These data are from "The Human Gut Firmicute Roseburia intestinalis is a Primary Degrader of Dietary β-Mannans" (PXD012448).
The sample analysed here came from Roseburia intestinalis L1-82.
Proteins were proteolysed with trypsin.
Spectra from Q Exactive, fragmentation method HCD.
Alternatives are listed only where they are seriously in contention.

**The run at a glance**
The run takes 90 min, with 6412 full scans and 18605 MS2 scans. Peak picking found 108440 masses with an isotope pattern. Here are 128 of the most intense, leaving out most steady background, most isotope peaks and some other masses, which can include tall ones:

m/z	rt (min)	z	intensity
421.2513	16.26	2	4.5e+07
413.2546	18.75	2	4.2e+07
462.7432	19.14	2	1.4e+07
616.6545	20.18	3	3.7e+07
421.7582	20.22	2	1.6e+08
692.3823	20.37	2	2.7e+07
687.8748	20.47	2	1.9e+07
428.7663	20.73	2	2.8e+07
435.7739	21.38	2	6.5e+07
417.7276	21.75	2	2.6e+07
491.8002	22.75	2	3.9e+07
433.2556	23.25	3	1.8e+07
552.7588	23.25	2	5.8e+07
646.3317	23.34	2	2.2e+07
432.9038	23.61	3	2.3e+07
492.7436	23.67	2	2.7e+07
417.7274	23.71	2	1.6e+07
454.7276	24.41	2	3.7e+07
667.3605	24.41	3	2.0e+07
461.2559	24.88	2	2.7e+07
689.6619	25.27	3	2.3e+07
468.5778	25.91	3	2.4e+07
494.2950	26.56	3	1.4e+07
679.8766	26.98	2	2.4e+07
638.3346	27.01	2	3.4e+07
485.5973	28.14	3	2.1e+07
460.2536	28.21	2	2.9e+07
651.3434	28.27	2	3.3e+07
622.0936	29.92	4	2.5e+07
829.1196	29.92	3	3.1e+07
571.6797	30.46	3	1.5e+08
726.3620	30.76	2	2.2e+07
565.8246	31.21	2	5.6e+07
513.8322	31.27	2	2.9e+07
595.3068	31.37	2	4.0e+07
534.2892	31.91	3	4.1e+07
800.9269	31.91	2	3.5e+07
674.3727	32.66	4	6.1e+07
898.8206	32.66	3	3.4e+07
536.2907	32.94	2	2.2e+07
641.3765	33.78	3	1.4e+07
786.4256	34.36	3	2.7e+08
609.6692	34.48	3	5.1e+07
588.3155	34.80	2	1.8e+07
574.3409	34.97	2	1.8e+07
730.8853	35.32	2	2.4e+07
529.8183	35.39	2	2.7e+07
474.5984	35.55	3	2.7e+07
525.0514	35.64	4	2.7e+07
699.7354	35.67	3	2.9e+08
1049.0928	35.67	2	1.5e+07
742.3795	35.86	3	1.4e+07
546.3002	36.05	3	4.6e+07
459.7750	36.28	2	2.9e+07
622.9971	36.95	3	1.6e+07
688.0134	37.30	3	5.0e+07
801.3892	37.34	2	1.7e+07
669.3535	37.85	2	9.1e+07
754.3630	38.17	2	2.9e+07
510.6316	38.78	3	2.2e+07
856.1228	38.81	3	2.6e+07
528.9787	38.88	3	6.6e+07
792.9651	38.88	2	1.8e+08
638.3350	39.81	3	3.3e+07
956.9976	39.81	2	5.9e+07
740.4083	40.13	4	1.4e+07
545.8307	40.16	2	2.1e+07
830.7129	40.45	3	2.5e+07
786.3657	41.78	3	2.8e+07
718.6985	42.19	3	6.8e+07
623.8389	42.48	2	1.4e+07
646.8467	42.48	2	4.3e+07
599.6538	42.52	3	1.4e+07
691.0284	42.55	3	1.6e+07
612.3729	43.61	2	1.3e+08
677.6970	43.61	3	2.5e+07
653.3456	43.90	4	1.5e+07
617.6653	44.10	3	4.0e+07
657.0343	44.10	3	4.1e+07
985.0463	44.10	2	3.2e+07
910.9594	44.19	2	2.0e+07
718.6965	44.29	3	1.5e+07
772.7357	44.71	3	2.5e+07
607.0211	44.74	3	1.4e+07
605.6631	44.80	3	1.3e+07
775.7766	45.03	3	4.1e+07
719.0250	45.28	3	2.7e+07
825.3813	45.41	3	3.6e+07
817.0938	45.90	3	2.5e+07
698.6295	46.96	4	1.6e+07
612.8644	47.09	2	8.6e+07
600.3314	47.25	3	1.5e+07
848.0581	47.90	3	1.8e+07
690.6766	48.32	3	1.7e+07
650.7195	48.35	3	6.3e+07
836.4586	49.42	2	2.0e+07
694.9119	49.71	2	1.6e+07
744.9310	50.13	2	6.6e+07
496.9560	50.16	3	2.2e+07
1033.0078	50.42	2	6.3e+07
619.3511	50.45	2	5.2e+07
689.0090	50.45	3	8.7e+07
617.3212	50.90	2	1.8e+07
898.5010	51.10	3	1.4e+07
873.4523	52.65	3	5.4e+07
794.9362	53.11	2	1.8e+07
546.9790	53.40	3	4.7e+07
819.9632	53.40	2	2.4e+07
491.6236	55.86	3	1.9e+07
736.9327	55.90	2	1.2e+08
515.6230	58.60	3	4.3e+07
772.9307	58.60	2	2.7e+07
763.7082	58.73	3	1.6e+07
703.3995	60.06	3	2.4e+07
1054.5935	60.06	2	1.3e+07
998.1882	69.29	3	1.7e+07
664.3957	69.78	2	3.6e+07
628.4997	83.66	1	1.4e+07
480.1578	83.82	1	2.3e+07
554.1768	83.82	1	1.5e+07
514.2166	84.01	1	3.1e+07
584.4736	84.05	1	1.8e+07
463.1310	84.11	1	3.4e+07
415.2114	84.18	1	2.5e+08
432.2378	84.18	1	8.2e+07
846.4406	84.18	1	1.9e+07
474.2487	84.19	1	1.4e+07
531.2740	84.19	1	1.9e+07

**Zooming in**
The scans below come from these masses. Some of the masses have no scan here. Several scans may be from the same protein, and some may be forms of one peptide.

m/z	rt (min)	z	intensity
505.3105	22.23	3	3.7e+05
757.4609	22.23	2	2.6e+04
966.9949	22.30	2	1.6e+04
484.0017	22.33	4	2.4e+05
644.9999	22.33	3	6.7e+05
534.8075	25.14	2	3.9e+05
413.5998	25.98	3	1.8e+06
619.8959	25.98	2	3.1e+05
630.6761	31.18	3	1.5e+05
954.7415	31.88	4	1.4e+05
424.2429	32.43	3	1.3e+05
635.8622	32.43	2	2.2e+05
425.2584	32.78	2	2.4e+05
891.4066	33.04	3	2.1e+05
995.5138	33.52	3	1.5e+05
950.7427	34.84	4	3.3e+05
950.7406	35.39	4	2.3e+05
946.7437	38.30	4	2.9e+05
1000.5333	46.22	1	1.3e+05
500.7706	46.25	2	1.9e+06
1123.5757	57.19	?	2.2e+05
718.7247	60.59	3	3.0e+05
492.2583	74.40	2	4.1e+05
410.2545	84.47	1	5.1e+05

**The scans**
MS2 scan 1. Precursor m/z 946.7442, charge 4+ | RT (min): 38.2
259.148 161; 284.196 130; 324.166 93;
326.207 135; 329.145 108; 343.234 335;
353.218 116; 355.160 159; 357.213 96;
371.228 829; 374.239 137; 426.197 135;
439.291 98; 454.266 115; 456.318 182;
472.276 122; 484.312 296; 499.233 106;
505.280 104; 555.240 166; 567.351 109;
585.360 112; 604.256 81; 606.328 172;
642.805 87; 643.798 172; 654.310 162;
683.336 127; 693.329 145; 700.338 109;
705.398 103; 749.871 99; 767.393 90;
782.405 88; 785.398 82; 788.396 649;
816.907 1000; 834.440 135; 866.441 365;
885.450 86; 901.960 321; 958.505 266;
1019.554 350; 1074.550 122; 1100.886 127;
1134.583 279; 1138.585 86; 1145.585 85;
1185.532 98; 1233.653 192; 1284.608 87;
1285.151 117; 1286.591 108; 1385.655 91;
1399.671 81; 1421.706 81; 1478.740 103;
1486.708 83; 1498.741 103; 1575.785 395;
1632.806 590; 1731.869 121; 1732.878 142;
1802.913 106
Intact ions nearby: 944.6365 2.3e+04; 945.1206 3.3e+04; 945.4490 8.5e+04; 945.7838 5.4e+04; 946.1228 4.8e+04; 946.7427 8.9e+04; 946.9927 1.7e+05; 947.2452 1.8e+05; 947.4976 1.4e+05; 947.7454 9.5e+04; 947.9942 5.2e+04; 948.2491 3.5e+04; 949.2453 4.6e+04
Rank 1: SGIILTSSAQEKPQEAEVIAVGPGGMVDGKEVTMQVK (confidence 99%)
Peak identities:
y3	374.239
y4	505.280
y5	606.328
y6	705.398
y7	834.440
y9	1019.554
y10	1134.583
y11	1233.653
y13	1421.706
y14	1478.740
y15	1575.785
y15++	788.396
y16	1632.806
y16++	816.907
y17	1731.869
y17++	866.441
y18	1802.913
y18++	901.960
y25++	1285.151
y32+++	1100.886
y33+++	1138.585
b4	371.228
b5	484.312
b6	585.360
b17++	885.450
y3-NH3	357.213
b4-H2O	353.218
b6-H2O	567.351
a4	343.234
a5	456.318
internal GII	284.196
internal AQE	329.145
internal PQE	355.160
internal PQEA	426.197
internal PQEAE	555.240
internal PQEAEV	654.310
y17 isotope	1732.878

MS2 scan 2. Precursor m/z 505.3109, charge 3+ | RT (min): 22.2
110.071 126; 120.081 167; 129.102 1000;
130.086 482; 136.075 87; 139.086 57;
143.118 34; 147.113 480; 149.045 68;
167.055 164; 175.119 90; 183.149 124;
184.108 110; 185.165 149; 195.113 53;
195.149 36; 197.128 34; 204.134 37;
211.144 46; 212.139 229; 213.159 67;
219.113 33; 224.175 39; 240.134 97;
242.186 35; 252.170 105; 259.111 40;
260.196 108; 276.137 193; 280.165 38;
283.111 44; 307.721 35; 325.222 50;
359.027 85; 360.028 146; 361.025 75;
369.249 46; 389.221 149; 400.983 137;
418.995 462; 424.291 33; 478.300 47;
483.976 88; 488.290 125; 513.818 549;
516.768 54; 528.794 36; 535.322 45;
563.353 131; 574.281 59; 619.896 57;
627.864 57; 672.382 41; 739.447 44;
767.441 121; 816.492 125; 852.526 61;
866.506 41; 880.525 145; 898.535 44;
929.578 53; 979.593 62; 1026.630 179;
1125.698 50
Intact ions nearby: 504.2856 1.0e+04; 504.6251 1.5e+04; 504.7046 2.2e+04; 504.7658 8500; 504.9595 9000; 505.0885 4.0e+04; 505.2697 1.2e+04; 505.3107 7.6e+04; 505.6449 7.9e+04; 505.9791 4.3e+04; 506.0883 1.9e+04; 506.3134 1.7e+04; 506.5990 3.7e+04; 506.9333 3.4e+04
Rank 1: M[+15.9949]KLVPLSDRVVLK (confidence 99%)
Peak identities:
y1	147.113
y2	260.196
y5++	307.721
y7	816.492
y8	929.578
y9	1026.630
y9++	513.818
y10	1125.698
y10++	563.353
y11++	619.896
b2	276.137
b3	389.221
b3++	195.113
b4	488.290
b9++	528.794
b11++	627.864
y1-H2O	129.102
y1-NH3	130.086
y2-H2O	242.186
b2-CH4SO	212.139
b2-NH3	259.111
b3-CH4SO	325.222
b4-CH4SO	424.291
b7-H2O	767.441
prec-CH4SO+++	483.976

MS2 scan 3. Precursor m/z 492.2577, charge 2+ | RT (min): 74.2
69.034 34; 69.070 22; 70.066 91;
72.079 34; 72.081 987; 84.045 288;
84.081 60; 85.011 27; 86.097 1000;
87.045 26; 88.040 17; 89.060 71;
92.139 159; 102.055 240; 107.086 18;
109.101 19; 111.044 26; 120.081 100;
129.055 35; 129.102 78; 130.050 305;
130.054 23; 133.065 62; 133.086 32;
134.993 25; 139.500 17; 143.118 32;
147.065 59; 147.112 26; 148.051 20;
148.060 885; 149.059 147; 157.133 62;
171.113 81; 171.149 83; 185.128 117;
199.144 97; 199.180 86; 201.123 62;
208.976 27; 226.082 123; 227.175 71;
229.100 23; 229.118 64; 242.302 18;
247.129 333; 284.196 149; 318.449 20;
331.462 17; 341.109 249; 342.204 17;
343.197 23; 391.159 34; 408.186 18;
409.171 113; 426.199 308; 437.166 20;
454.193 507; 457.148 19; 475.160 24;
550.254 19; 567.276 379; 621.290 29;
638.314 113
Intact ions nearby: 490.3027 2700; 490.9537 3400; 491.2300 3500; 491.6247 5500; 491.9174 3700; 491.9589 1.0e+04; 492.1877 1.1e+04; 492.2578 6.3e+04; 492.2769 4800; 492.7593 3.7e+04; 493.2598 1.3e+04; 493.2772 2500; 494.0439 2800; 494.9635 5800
Rank 1: [-17.0265]-QNDILAVVE (confidence 99%)
Peak identities:
y1	148.060
y2	247.129
b2	226.082
b3	341.109
b4	454.193
b5	567.276
b6	638.314
y1-H2O	130.050
y2-H2O	229.118
b4-NH3	437.166
b5-NH3	550.254
b6-NH3	621.290
a1	84.045
a4	426.199
internal AV-CO	143.118
internal LA-CO	157.133
internal AV	171.113
internal VV-CO	171.149
internal LA	185.128
internal VV	199.144
internal IL-CO	199.180
internal IL	227.175
internal LAV	284.196
internal DIL	342.204
imm V	72.081
imm L/I	86.097
imm D	88.040
imm E	102.055

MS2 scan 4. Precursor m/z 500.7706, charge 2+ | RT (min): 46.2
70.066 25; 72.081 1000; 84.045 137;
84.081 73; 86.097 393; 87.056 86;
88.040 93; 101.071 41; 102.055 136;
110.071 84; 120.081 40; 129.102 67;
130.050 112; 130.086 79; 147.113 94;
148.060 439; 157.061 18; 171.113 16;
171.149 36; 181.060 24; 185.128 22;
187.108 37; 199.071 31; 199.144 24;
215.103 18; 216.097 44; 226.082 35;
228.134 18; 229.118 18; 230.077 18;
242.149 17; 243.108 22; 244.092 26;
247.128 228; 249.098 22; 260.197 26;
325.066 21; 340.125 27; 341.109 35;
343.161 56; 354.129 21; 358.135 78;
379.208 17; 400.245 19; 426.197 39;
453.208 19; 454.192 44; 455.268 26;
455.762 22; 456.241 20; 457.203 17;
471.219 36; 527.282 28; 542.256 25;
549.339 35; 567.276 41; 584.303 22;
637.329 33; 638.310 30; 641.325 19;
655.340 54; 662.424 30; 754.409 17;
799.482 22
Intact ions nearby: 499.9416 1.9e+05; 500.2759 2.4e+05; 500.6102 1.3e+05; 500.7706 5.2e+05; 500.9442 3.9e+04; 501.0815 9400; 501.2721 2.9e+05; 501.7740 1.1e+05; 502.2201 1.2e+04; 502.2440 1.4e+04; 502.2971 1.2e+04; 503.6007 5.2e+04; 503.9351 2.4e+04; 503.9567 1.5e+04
Compared with scan 3, this peptide measures about 17.03 Da heavier. The peaks in common include that scan's y1 and y2. Shifted by that mass: scan 3's b2 to 243.108, b3 to 358.135, b4 to 471.219, b5 to 584.303, b6 to 655.340.
Rank 1: QNDILAVVE (confidence 99%)
Peak identities:
y1	148.060
y2	247.128
b2	243.108
b3	358.135
b4	471.219
b5	584.303
b6	655.340
b7	754.409
y1-H2O	130.050
y2-H2O	229.118
b2-NH3	226.082
b3-H2O	340.125
b3-NH3	341.109
b4-H2O	453.208
b4-NH3	454.192
b5-NH3	567.276
b6-H2O	637.329
b6-NH3	638.310
a1	101.071
internal AV	171.113
internal VV-CO	171.149
internal LA	185.128
internal VV	199.144
internal ND	230.077
internal NDI	343.161
imm V	72.081
imm E-H2O	84.045
imm L/I	86.097
imm N	87.056
imm D	88.040
imm E	102.055

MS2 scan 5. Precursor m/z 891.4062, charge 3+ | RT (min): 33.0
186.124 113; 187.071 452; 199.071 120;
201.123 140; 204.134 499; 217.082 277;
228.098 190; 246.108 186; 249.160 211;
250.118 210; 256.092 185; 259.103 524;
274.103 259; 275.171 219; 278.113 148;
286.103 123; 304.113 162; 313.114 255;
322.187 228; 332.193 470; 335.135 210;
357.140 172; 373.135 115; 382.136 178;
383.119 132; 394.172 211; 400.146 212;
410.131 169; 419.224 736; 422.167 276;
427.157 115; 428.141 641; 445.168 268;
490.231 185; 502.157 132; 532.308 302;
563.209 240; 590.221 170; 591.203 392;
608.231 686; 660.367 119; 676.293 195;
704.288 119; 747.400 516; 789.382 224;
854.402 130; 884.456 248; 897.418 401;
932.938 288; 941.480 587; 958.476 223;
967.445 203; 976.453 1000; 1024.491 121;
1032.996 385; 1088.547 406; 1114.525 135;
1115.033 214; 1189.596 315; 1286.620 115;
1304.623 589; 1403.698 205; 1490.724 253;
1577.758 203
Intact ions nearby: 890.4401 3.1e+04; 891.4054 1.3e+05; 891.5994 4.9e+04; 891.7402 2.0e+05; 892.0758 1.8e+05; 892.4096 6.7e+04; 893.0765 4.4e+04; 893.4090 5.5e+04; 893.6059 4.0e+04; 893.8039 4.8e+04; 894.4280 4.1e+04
Rank 1: DASGNYISASESSVDTFGHSQLSGAGK (confidence 99%)
Peak identities:
y2	204.134
y3	275.171
y4	332.193
y5	419.224
y6	532.308
y7	660.367
y8	747.400
y9	884.456
y10	941.480
y11	1088.547
y12	1189.596
y13	1304.623
y14	1403.698
y15	1490.724
y16	1577.758
y16++	789.382
y18++	897.418
y19++	932.938
y20++	976.453
y21++	1032.996
y22++	1114.525
b2	187.071
b3	274.103
b5	445.168
b6	608.231
y2-H2O	186.124
y13-H2O	1286.620
y20-H2O++	967.445
b3-H2O	256.092
b4-H2O	313.114
b5-H2O	427.157
b5-NH3	428.141
b6-H2O	590.221
b6-NH3	591.203
b7-NH3	704.288
a3	246.108
internal SE-H2O	199.071
internal IS	201.123
internal SE	217.082
internal NY-CO	250.118
internal SGN	259.103
internal NY	278.113
internal SES-H2O	286.103
internal SES	304.113
internal GNY	335.135
internal SGNY	422.167
y22++ isotope	1115.033

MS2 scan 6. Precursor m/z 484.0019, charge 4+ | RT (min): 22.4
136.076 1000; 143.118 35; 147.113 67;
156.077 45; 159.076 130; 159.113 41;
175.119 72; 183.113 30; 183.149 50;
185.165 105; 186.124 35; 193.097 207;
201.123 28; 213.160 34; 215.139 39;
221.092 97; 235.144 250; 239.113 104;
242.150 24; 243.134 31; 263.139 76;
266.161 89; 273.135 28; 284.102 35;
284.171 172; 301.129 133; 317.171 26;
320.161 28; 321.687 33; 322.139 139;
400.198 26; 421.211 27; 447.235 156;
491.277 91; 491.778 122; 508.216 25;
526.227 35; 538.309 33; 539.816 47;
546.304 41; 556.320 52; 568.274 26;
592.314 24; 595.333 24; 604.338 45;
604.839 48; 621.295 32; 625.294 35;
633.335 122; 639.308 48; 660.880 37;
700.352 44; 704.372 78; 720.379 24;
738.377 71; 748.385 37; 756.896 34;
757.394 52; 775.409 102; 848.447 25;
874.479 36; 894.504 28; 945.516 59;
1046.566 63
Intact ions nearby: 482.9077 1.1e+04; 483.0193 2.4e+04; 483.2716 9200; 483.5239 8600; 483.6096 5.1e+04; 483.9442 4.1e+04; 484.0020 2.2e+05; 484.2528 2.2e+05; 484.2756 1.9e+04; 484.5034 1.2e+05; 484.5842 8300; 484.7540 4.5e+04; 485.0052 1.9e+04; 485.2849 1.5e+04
Rank 1: TGYVIDTHTAVAASVYHK (confidence 99%)
Peak identities:
y1	147.113
y2	284.171
y3	447.235
y4	546.304
y5	633.335
y5++	317.171
y6	704.372
y7	775.409
y8	874.479
y9	945.516
y10	1046.566
y11++	592.314
y13++	700.352
y14++	756.896
b2	159.076
b3	322.139
b4	421.211
y2-H2O	266.161
y7-H2O	757.394
y14-NH3++	748.385
internal VI-CO	185.165
internal GY-CO	193.097
internal VI	213.160
internal GY	221.092
internal YV-CO	235.144
internal TH	239.113
internal AVA	242.150
internal YV	263.139
internal YH-CO	273.135
internal YH	301.129
internal GYV	320.161
internal VYH	400.198
imm Y	136.076

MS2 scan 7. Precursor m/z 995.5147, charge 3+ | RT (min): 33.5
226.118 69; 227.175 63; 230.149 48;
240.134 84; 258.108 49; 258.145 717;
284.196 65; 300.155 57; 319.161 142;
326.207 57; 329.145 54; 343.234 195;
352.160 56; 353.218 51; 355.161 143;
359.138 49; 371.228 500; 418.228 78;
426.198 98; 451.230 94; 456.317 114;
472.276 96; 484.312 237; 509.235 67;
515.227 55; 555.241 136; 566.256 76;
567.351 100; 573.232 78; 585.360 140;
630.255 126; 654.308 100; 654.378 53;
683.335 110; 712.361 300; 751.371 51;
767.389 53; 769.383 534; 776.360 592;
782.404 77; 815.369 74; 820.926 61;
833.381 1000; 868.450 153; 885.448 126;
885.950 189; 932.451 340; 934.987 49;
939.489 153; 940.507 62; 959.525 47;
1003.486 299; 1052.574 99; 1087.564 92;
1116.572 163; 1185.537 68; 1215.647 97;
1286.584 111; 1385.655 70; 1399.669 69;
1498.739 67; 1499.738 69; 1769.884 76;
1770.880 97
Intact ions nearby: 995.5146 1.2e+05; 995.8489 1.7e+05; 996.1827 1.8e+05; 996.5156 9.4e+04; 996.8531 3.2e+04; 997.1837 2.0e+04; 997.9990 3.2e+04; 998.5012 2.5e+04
Relative to scan 1, the neutral mass is about 799.43 Da lighter. The peaks in common include scan 1's b4, b5, b6 and b17++. Shifted by that mass: scan 1's y15 to 776.360 (y8 here), y16 to 833.381 (y9 here), y17 to 932.451 (y10 here), y18 to 1003.486 (y11 here).
Rank 1: SGIILTSSAQEKPQEAEVIAVGPGGM[+15.9949]VDGK (confidence 98%)
Peak identities:
y3	319.161
y4	418.228
y8	776.360
y9	833.381
y10	932.451
y11	1003.486
y12	1116.572
b3	258.145
b4	371.228
b5	484.312
b6	585.360
b11	1087.564
b12	1215.647
b16++	820.926
b17	1769.884
b17++	885.448
b18++	934.987
y8-CH4SO	712.361
y9-CH4SO	769.383
y9-H2O	815.369
y10-CH4SO	868.450
y11-CH4SO	939.489
y12-CH4SO	1052.574
b3-H2O	240.134
b4-H2O	353.218
b6-H2O	567.351
b7-H2O	654.378
b10-H2O	940.507
a3	230.149
a4	343.234
a5	456.317
internal PQ	226.118
internal II	227.175
internal QE	258.108
internal GII	284.196
internal AEV	300.155
internal AQE	329.145
internal PQE	355.161
internal PGGM[+15.9949]	359.138
internal PQEA	426.198
internal PQEAE	555.241
internal PGGM[+15.9949]VD	573.232
internal PQEAEV	654.308
b17++ isotope	885.950
b17 isotope	1770.880

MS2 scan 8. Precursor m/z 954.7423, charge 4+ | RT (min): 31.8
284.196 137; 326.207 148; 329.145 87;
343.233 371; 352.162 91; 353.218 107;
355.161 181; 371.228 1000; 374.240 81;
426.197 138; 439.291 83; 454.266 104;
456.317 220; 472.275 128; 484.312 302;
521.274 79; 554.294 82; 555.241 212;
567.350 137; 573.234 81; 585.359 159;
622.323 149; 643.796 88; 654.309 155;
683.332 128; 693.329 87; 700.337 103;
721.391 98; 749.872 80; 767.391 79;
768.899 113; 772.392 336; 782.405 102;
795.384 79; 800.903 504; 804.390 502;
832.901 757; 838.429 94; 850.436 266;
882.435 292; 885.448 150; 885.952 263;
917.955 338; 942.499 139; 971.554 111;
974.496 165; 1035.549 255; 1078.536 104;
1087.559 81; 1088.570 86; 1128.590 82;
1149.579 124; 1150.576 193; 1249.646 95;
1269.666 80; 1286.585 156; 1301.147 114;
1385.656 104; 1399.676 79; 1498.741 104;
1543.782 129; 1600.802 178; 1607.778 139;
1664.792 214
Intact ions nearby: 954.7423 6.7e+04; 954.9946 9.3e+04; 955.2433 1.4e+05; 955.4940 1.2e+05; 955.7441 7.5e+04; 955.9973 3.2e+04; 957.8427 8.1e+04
Against scan 1, this peptide measures about 31.99 Da heavier. The peaks in common include scan 1's b4, b5, b6, b17++ and y3. Moved by the same mass, divided by the ion's charge: scan 1's y15 to 1607.778, y15++ to 804.390, y16 to 1664.792, y16++ to 832.901, y17++ to 882.435.
Rank 1: SGIILTSSAQEKPQEAEVIAVGPGGM[+15.9949]VDGKEVTM[+15.9949]QVK (confidence 98%)
Peak identities:
y3	374.240
y4	521.274
y5	622.323
y6	721.391
y7	850.436
y9	1035.549
y10	1150.576
y11	1249.646
y15	1607.778
y15++	804.390
y16	1664.792
y16++	832.901
y17++	882.435
y18++	917.955
y19++	974.496
y25++	1301.147
b4	371.228
b5	484.312
b6	585.359
b11	1087.559
b17++	885.448
y9-CH4SO	971.554
y15-CH4SO	1543.782
y15-CH4SO++	772.392
y15-H2O++	795.384
y16-CH4SO	1600.802
y16-CH4SO++	800.903
y18-CH4SO++	885.952
y19-CH4SO++	942.499
b4-H2O	353.218
b6-H2O	567.350
a4	343.233
a5	456.317
internal GII	284.196
internal AQE	329.145
internal PQE	355.161
internal PQEA	426.197
internal PQEAE	555.241
internal PGGM[+15.9949]VD	573.234
internal PQEAEV	654.309
b11 isotope	1088.570

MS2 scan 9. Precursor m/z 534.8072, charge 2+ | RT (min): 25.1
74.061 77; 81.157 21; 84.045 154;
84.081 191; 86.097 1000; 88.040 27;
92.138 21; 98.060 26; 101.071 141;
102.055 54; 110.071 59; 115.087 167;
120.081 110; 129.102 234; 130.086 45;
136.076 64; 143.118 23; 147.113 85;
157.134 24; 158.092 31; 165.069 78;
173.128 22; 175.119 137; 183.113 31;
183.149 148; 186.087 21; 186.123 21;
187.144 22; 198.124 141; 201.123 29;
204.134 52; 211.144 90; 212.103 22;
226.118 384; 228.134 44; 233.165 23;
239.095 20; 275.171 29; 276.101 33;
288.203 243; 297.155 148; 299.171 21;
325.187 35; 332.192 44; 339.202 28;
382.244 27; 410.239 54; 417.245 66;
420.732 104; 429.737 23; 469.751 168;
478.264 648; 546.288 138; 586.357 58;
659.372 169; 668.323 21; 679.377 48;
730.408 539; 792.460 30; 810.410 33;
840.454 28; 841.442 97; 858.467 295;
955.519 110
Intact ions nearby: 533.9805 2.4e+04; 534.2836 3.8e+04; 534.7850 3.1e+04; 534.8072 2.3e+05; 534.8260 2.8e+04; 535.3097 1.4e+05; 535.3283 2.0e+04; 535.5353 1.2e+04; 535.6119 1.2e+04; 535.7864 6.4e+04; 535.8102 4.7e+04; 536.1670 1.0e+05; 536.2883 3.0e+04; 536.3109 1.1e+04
Rank 1: IPQAIEEIR (confidence 99%)
Peak identities:
y1	175.119
y2	288.203
y3	417.245
y4	546.288
y5	659.372
y6	730.408
y7	858.467
y7++	429.737
y8	955.519
y8++	478.264
b2	211.144
b3	339.202
b4	410.239
y1-NH3	158.092
y7-H2O	840.454
y7-NH3	841.442
y7-H2O++	420.732
y8-NH3++	469.751
a2	183.149
a4	382.244
internal PQ-CO	198.124
internal PQ	226.118
internal PQA	297.155
internal PQAIEE	668.323
imm E-H2O	84.045
imm L/I	86.097
imm Q	101.071
imm E	102.055

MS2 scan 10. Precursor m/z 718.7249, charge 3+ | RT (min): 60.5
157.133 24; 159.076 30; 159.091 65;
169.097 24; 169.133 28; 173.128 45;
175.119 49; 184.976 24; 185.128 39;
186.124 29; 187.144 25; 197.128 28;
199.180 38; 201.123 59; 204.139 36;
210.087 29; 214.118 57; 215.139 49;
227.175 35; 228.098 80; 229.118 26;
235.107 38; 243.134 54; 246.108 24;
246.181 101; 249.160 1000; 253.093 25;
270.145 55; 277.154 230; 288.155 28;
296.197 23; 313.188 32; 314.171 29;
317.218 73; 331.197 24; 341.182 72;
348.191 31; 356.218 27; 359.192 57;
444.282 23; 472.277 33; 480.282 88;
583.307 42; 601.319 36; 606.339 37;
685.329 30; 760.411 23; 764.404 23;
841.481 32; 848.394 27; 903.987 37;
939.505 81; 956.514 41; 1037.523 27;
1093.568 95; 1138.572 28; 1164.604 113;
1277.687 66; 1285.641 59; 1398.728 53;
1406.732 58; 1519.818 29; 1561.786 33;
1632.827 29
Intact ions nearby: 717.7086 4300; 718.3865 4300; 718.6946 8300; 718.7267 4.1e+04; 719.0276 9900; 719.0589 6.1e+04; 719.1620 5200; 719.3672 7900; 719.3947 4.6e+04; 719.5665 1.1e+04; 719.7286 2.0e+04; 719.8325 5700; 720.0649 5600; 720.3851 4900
Rank 1: YIASSLLEIAHDTFIYAVK (confidence 99%)
Peak identities:
y2	246.181
y3	317.218
y4	480.282
y7	841.481
y8	956.514
y9	1093.568
y10	1164.604
y11	1277.687
y12	1406.732
y13	1519.818
y13++	760.411
y16++	903.987
y17++	939.505
b2	277.154
b3	348.191
b14	1561.786
a2	249.160
internal IA-CO	157.133
internal AS	159.076
internal SL-CO	173.128
internal IA	185.128
internal LL-CO	199.180
internal SL	201.123
internal LE-CO	215.139
internal LL	227.175
internal ASS-H2O	228.098
internal YA	235.107
internal LE	243.134
internal ASS	246.108
internal HD	253.093
internal SSL-H2O	270.145
internal SSL	288.155
internal EIA	314.171
internal LLE	356.218
internal IASS	359.192

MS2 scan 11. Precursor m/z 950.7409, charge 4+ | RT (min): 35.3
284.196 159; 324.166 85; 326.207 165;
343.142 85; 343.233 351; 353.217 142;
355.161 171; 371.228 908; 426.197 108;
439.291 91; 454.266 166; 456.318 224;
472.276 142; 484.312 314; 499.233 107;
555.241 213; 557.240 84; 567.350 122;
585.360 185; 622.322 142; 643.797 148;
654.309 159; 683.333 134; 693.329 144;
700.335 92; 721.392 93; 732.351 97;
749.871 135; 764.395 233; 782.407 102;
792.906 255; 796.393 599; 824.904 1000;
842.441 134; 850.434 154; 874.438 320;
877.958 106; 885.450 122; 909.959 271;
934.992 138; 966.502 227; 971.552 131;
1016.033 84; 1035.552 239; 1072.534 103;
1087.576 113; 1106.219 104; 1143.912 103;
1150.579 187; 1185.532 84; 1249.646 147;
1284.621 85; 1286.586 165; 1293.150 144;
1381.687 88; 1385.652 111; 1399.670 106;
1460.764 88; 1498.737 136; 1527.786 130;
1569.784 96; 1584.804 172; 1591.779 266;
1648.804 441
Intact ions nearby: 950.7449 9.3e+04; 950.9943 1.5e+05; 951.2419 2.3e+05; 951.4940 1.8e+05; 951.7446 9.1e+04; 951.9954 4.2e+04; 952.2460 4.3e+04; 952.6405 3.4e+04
Against scan 8, this peptide measures about 16.01 Da lighter. Shared peaks include scan 8's b6, b17++, y5, y6, y7, y9, y10 and y11. Moved by the same mass, divided by the ion's charge: that scan's y15 to 1591.779, y15++ to 796.393, y16 to 1648.804, y16++ to 824.904, y17++ to 874.438.
Rank 1: SGIILTSSAQEKPQEAEVIAVGPGGMVDGKEVTM[+15.9949]QVK (confidence 99%)
Peak identities:
y5	622.322
y6	721.392
y7	850.434
y9	1035.552
y10	1150.579
y11	1249.646
y15	1591.779
y15++	796.393
y16	1648.804
y16++	824.904
y17++	874.438
y18++	909.959
y19++	966.502
y20++	1016.033
y25++	1293.150
y31+++	1072.534
y32+++	1106.219
y33+++	1143.912
b4	371.228
b5	484.312
b6	585.360
b17++	885.450
b18++	934.992
y9-CH4SO	971.552
y15-CH4SO	1527.786
y15-CH4SO++	764.395
y16-CH4SO	1584.804
y16-CH4SO++	792.906
y17-CH4SO++	842.441
y18-CH4SO++	877.958
b4-H2O	353.217
b6-H2O	567.350
a4	343.233
a5	456.318
internal GII	284.196
internal PGGM	343.142
internal PQE	355.161
internal PQEA	426.197
internal PQEAE	555.241
internal PGGMVD	557.240
internal PQEAEV	654.309

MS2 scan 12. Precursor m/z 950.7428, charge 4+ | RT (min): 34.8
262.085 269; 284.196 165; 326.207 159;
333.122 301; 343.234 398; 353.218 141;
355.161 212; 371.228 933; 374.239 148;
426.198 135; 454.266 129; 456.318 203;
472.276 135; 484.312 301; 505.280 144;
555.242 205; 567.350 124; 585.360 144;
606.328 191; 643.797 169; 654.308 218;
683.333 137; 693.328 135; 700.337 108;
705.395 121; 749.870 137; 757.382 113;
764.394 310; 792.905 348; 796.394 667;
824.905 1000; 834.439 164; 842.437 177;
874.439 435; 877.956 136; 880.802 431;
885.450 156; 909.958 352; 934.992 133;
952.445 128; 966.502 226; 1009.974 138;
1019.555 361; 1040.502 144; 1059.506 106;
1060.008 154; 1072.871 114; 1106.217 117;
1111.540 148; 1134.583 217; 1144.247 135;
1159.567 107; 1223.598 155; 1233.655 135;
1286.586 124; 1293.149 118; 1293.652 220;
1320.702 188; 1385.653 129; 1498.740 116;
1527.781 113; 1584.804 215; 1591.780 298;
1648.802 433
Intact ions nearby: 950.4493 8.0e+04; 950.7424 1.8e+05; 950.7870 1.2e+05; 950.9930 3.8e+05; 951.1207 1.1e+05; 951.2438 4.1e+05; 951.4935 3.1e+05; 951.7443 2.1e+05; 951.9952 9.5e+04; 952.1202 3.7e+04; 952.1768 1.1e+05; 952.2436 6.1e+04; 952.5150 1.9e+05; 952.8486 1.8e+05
Same precursor as scan 11 and at about the same time. A modification may sit on another residue here, which would move the fragments between the two sites. The peaks in common include scan 11's y15++, y16, y16++, y17++, y18++, y19++, y25++ and y32+++.
Rank 1: SGIILTSSAQEKPQEAEVIAVGPGGM[+15.9949]VDGKEVTMQVK (confidence 98%)
Peak identities:
y3	374.239
y4	505.280
y5	606.328
y6	705.395
y7	834.439
y9	1019.555
y10	1134.583
y11	1233.655
y15	1591.780
y15++	796.394
y16	1648.802
y16++	824.905
y17++	874.439
y18++	909.958
y19++	966.502
y25++	1293.149
y32+++	1106.217
b4	371.228
b5	484.312
b6	585.360
b17++	885.450
y15-CH4SO	1527.781
y15-CH4SO++	764.394
y16-CH4SO	1584.804
y16-CH4SO++	792.905
y17-CH4SO++	842.437
y18-CH4SO++	877.956
b4-H2O	353.218
b6-H2O	567.350
a4	343.234
a5	456.318
internal GGM[+15.9949]	262.085
internal GII	284.196
internal PQE	355.161
internal PQEA	426.198
internal PQEAE	555.242
internal PQEAEV	654.308
y25++ isotope	1293.652

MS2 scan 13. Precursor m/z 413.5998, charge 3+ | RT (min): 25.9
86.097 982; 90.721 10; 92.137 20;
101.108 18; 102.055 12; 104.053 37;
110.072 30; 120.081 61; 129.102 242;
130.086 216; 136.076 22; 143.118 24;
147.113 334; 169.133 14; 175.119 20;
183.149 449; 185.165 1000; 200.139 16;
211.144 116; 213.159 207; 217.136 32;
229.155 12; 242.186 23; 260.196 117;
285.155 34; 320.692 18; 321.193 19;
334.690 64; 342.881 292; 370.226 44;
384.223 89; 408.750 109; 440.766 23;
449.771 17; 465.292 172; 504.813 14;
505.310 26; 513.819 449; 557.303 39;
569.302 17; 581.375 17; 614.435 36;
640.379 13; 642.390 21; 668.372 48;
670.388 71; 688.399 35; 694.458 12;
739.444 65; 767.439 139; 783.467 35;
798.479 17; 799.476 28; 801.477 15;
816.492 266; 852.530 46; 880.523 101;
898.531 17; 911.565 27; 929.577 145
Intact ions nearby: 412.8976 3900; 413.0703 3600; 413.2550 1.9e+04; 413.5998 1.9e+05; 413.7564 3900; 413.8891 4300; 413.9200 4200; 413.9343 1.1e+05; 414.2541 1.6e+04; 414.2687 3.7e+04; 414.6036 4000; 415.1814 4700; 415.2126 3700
Against scan 2, the neutral mass is about 275.13 Da lighter. Shared peaks include scan 2's y1, y2, y7, y8 and y9++. Shifted by that mass: scan 2's b4 to 213.159 (b2 here).
Rank 1: LVPLSDRVVLK (confidence 99%)
Peak identities:
y1	147.113
y2	260.196
y5	614.435
y7	816.492
y7++	408.750
y8	929.577
y8++	465.292
y9++	513.819
y9+++	342.881
b2	213.159
b8	880.523
b8++	440.766
y1-H2O	129.102
y1-NH3	130.086
y2-H2O	242.186
y7-H2O	798.479
y8-H2O	911.565
y9-H2O++	504.813
y9-NH3++	505.310
a2	185.165
a8	852.530
internal PL-CO	183.149
internal PL	211.144
internal PLSDR	569.302
internal PLSDRV	668.372
imm L/I	86.097
imm K	101.108

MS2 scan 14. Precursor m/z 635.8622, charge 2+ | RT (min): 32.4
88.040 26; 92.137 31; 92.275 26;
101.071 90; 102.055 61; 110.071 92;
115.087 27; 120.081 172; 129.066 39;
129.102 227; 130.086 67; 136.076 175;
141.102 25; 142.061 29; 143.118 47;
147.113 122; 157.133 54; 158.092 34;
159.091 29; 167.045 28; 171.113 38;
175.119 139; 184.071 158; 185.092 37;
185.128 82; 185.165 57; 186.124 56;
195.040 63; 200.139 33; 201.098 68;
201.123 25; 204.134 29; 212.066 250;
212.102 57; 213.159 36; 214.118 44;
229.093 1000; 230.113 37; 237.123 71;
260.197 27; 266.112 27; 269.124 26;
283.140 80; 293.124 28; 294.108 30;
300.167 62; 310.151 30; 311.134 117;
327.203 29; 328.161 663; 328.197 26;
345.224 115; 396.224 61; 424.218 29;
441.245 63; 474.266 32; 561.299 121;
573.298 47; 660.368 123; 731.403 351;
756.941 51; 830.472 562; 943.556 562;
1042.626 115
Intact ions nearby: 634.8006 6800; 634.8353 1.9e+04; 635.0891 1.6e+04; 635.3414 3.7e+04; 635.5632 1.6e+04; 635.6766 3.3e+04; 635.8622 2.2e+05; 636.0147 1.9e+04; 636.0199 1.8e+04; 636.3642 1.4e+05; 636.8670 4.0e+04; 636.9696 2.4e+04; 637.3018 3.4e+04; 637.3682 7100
Rank 1: NNVIVAVSEGIR (confidence 99%)
Peak identities:
y1	175.119
y3	345.224
y4	474.266
y5	561.299
y6	660.368
y7	731.403
y8	830.472
y9	943.556
y10	1042.626
b2	229.093
b3	328.161
b4	441.245
y1-NH3	158.092
y3-NH3	328.197
b2-NH3	212.066
b3-H2O	310.151
b3-NH3	311.134
b4-NH3	424.218
a2	201.098
a3	300.167
internal VA-CO	143.118
internal VA	171.113
internal VI-CO	185.165
internal NV-CO	186.124
internal VI	213.159
internal NV	214.118
internal NVI	327.203
imm E	102.055

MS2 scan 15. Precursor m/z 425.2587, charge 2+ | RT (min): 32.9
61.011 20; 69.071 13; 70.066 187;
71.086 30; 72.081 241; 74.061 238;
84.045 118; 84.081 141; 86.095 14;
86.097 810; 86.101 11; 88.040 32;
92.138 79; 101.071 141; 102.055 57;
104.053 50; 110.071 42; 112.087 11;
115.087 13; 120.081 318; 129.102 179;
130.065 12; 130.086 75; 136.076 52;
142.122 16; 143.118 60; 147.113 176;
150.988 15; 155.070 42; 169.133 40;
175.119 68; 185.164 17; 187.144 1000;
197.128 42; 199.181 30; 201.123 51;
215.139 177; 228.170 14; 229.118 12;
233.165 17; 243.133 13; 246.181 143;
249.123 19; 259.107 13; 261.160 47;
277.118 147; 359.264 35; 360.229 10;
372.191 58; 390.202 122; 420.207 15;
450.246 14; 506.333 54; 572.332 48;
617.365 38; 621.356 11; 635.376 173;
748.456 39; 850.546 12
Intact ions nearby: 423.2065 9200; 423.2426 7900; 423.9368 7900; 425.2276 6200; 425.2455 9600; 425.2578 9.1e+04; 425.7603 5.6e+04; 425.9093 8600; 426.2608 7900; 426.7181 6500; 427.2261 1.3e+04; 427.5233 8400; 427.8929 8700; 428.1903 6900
Rank 1: TLEFLVK (confidence 99%)
Peak identities:
y1	147.113
y2	246.181
y3	359.264
y4	506.333
y5	635.376
y6	748.456
b2	215.139
y1-H2O	129.102
y1-NH3	130.086
y2-H2O	228.170
y5-H2O	617.365
b2-H2O	197.128
a1	74.061
a2	187.144
internal FL-CO	233.165
internal LE	243.133
internal EF-CO	249.123
internal EF-H2O	259.107
internal FL	261.160
internal EF	277.118
internal FLV	360.229
internal LEF-H2O	372.191
internal LEF	390.202
imm V	72.081
imm E-H2O	84.045
imm K-NH3	84.081
imm L/I	86.097
imm E	102.055
imm F	120.081

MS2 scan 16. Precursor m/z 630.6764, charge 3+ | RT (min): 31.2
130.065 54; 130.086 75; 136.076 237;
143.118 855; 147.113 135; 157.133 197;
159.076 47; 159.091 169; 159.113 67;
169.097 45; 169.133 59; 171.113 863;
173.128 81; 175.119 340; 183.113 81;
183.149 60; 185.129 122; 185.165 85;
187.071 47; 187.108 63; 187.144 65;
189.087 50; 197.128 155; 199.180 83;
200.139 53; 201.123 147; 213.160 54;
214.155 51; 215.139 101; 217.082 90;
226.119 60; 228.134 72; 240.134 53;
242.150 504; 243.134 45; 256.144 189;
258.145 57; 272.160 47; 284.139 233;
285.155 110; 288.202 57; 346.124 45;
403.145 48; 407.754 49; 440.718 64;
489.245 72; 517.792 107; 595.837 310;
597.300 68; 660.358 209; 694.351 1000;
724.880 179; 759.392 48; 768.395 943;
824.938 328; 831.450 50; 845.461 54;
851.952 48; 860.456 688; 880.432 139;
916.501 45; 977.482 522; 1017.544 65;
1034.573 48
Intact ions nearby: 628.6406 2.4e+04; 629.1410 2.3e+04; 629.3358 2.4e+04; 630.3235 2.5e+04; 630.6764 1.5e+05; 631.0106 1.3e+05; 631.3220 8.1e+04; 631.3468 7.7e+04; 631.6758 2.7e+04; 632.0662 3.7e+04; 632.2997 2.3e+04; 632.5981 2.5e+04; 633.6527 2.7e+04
Rank 1: AVALSEEGVTASMVTIRR (confidence 90%)
Peak identities:
y1	175.119
y9	1034.573
y9++	517.792
y11++	595.837
y12++	660.358
y13++	724.880
y14++	768.395
y15++	824.938
y16++	860.456
b2	171.113
b3	242.150
y7-NH3	845.461
y8-NH3	916.501
y9-NH3	1017.544
y14-H2O++	759.392
a2	143.118
a3	214.155
internal AL-CO	157.133
internal AS	159.076
internal LS-CO	173.128
internal LS-H2O	183.113
internal AL	185.129
internal EG	187.071
internal TI-CO	187.144
internal SE-CO	189.087
internal TI-H2O	197.128
internal LS	201.123
internal TI	215.139
internal SE	217.082
internal GVT-H2O	240.134
internal GVT	258.145
internal ALS	272.160
internal SEE	346.124
internal SEEG	403.145
Probably co-isolated: GLNPWPSAYTR, 2+, precursor 631.32. Ions: b3 285.155, y5 597.300, y6 694.351, y7 880.432, y8 977.482

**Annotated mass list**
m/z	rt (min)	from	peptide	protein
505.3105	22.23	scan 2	M[+15.9949]KLVPLSDRVVLK	groS
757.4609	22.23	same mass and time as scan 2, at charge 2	M[+15.9949]KLVPLSDRVVLK	groS
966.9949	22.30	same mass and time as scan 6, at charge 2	TGYVIDTHTAVAASVYHK	thrC
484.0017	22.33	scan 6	TGYVIDTHTAVAASVYHK	thrC
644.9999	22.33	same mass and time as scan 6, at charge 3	TGYVIDTHTAVAASVYHK	thrC
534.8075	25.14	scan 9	IPQAIEEIR	thrC
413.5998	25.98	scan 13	LVPLSDRVVLK	groS
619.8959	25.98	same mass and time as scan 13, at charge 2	LVPLSDRVVLK	groS
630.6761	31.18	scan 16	AVALSEEGVTASMVTIRR	Pyrophosphate--fructose 6-phosphate 1-phosphotransferase (A0AAQ2Z6F1)
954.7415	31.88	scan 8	SGIILTSSAQEKPQEAEVIAVGPGGM[+15.9949]VDGKEVTM[+15.9949]QVK	groS
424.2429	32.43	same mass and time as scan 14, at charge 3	NNVIVAVSEGIR	Pyrophosphate--fructose 6-phosphate 1-phosphotransferase (A0AAQ2Z6F1)
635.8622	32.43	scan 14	NNVIVAVSEGIR	Pyrophosphate--fructose 6-phosphate 1-phosphotransferase (A0AAQ2Z6F1)
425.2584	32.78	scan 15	TLEFLVK	Pyrophosphate--fructose 6-phosphate 1-phosphotransferase (A0AAQ2Z6F1)
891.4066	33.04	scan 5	DASGNYISASESSVDTFGHSQLSGAGK	Pyrophosphate--fructose 6-phosphate 1-phosphotransferase (A0AAQ2Z6F1)
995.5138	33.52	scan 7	SGIILTSSAQEKPQEAEVIAVGPGGM[+15.9949]VDGK	groS
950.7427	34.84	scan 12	SGIILTSSAQEKPQEAEVIAVGPGGM[+15.9949]VDGKEVTMQVK	groS
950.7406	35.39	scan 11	SGIILTSSAQEKPQEAEVIAVGPGGMVDGKEVTM[+15.9949]QVK	groS
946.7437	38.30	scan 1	SGIILTSSAQEKPQEAEVIAVGPGGMVDGKEVTMQVK	groS
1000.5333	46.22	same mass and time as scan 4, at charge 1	QNDILAVVE	groS
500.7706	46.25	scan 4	QNDILAVVE	groS
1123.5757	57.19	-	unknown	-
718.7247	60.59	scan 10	YIASSLLEIAHDTFIYAVK	Pyrophosphate--fructose 6-phosphate 1-phosphotransferase (A0AAQ2Z6F1)
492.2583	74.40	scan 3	[-17.0265]-QNDILAVVE	groS
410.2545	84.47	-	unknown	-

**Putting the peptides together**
- Scans 1, 2, 3, 4, 7, 8, 11, 12 and 13: 5 peptides of Co-chaperonin GroES (groS, C7GCT7). These scans cover residues 1-13, 23-59 and 86-94 of its 94 residues.
- Scans 5, 10, 14, 15 and 16: 5 peptides of Pyrophosphate--fructose 6-phosphate 1-phosphotransferase (pfp_2, A0AAQ2Z6F1). These scans cover residues 164-182, 239-284 and 322-339 of its 413 residues.
- Scans 6 and 9: 2 peptides of Threonine synthase (thrC, C7GDG6). These scans cover residues 391-408 and 463-471 of its 496 residues.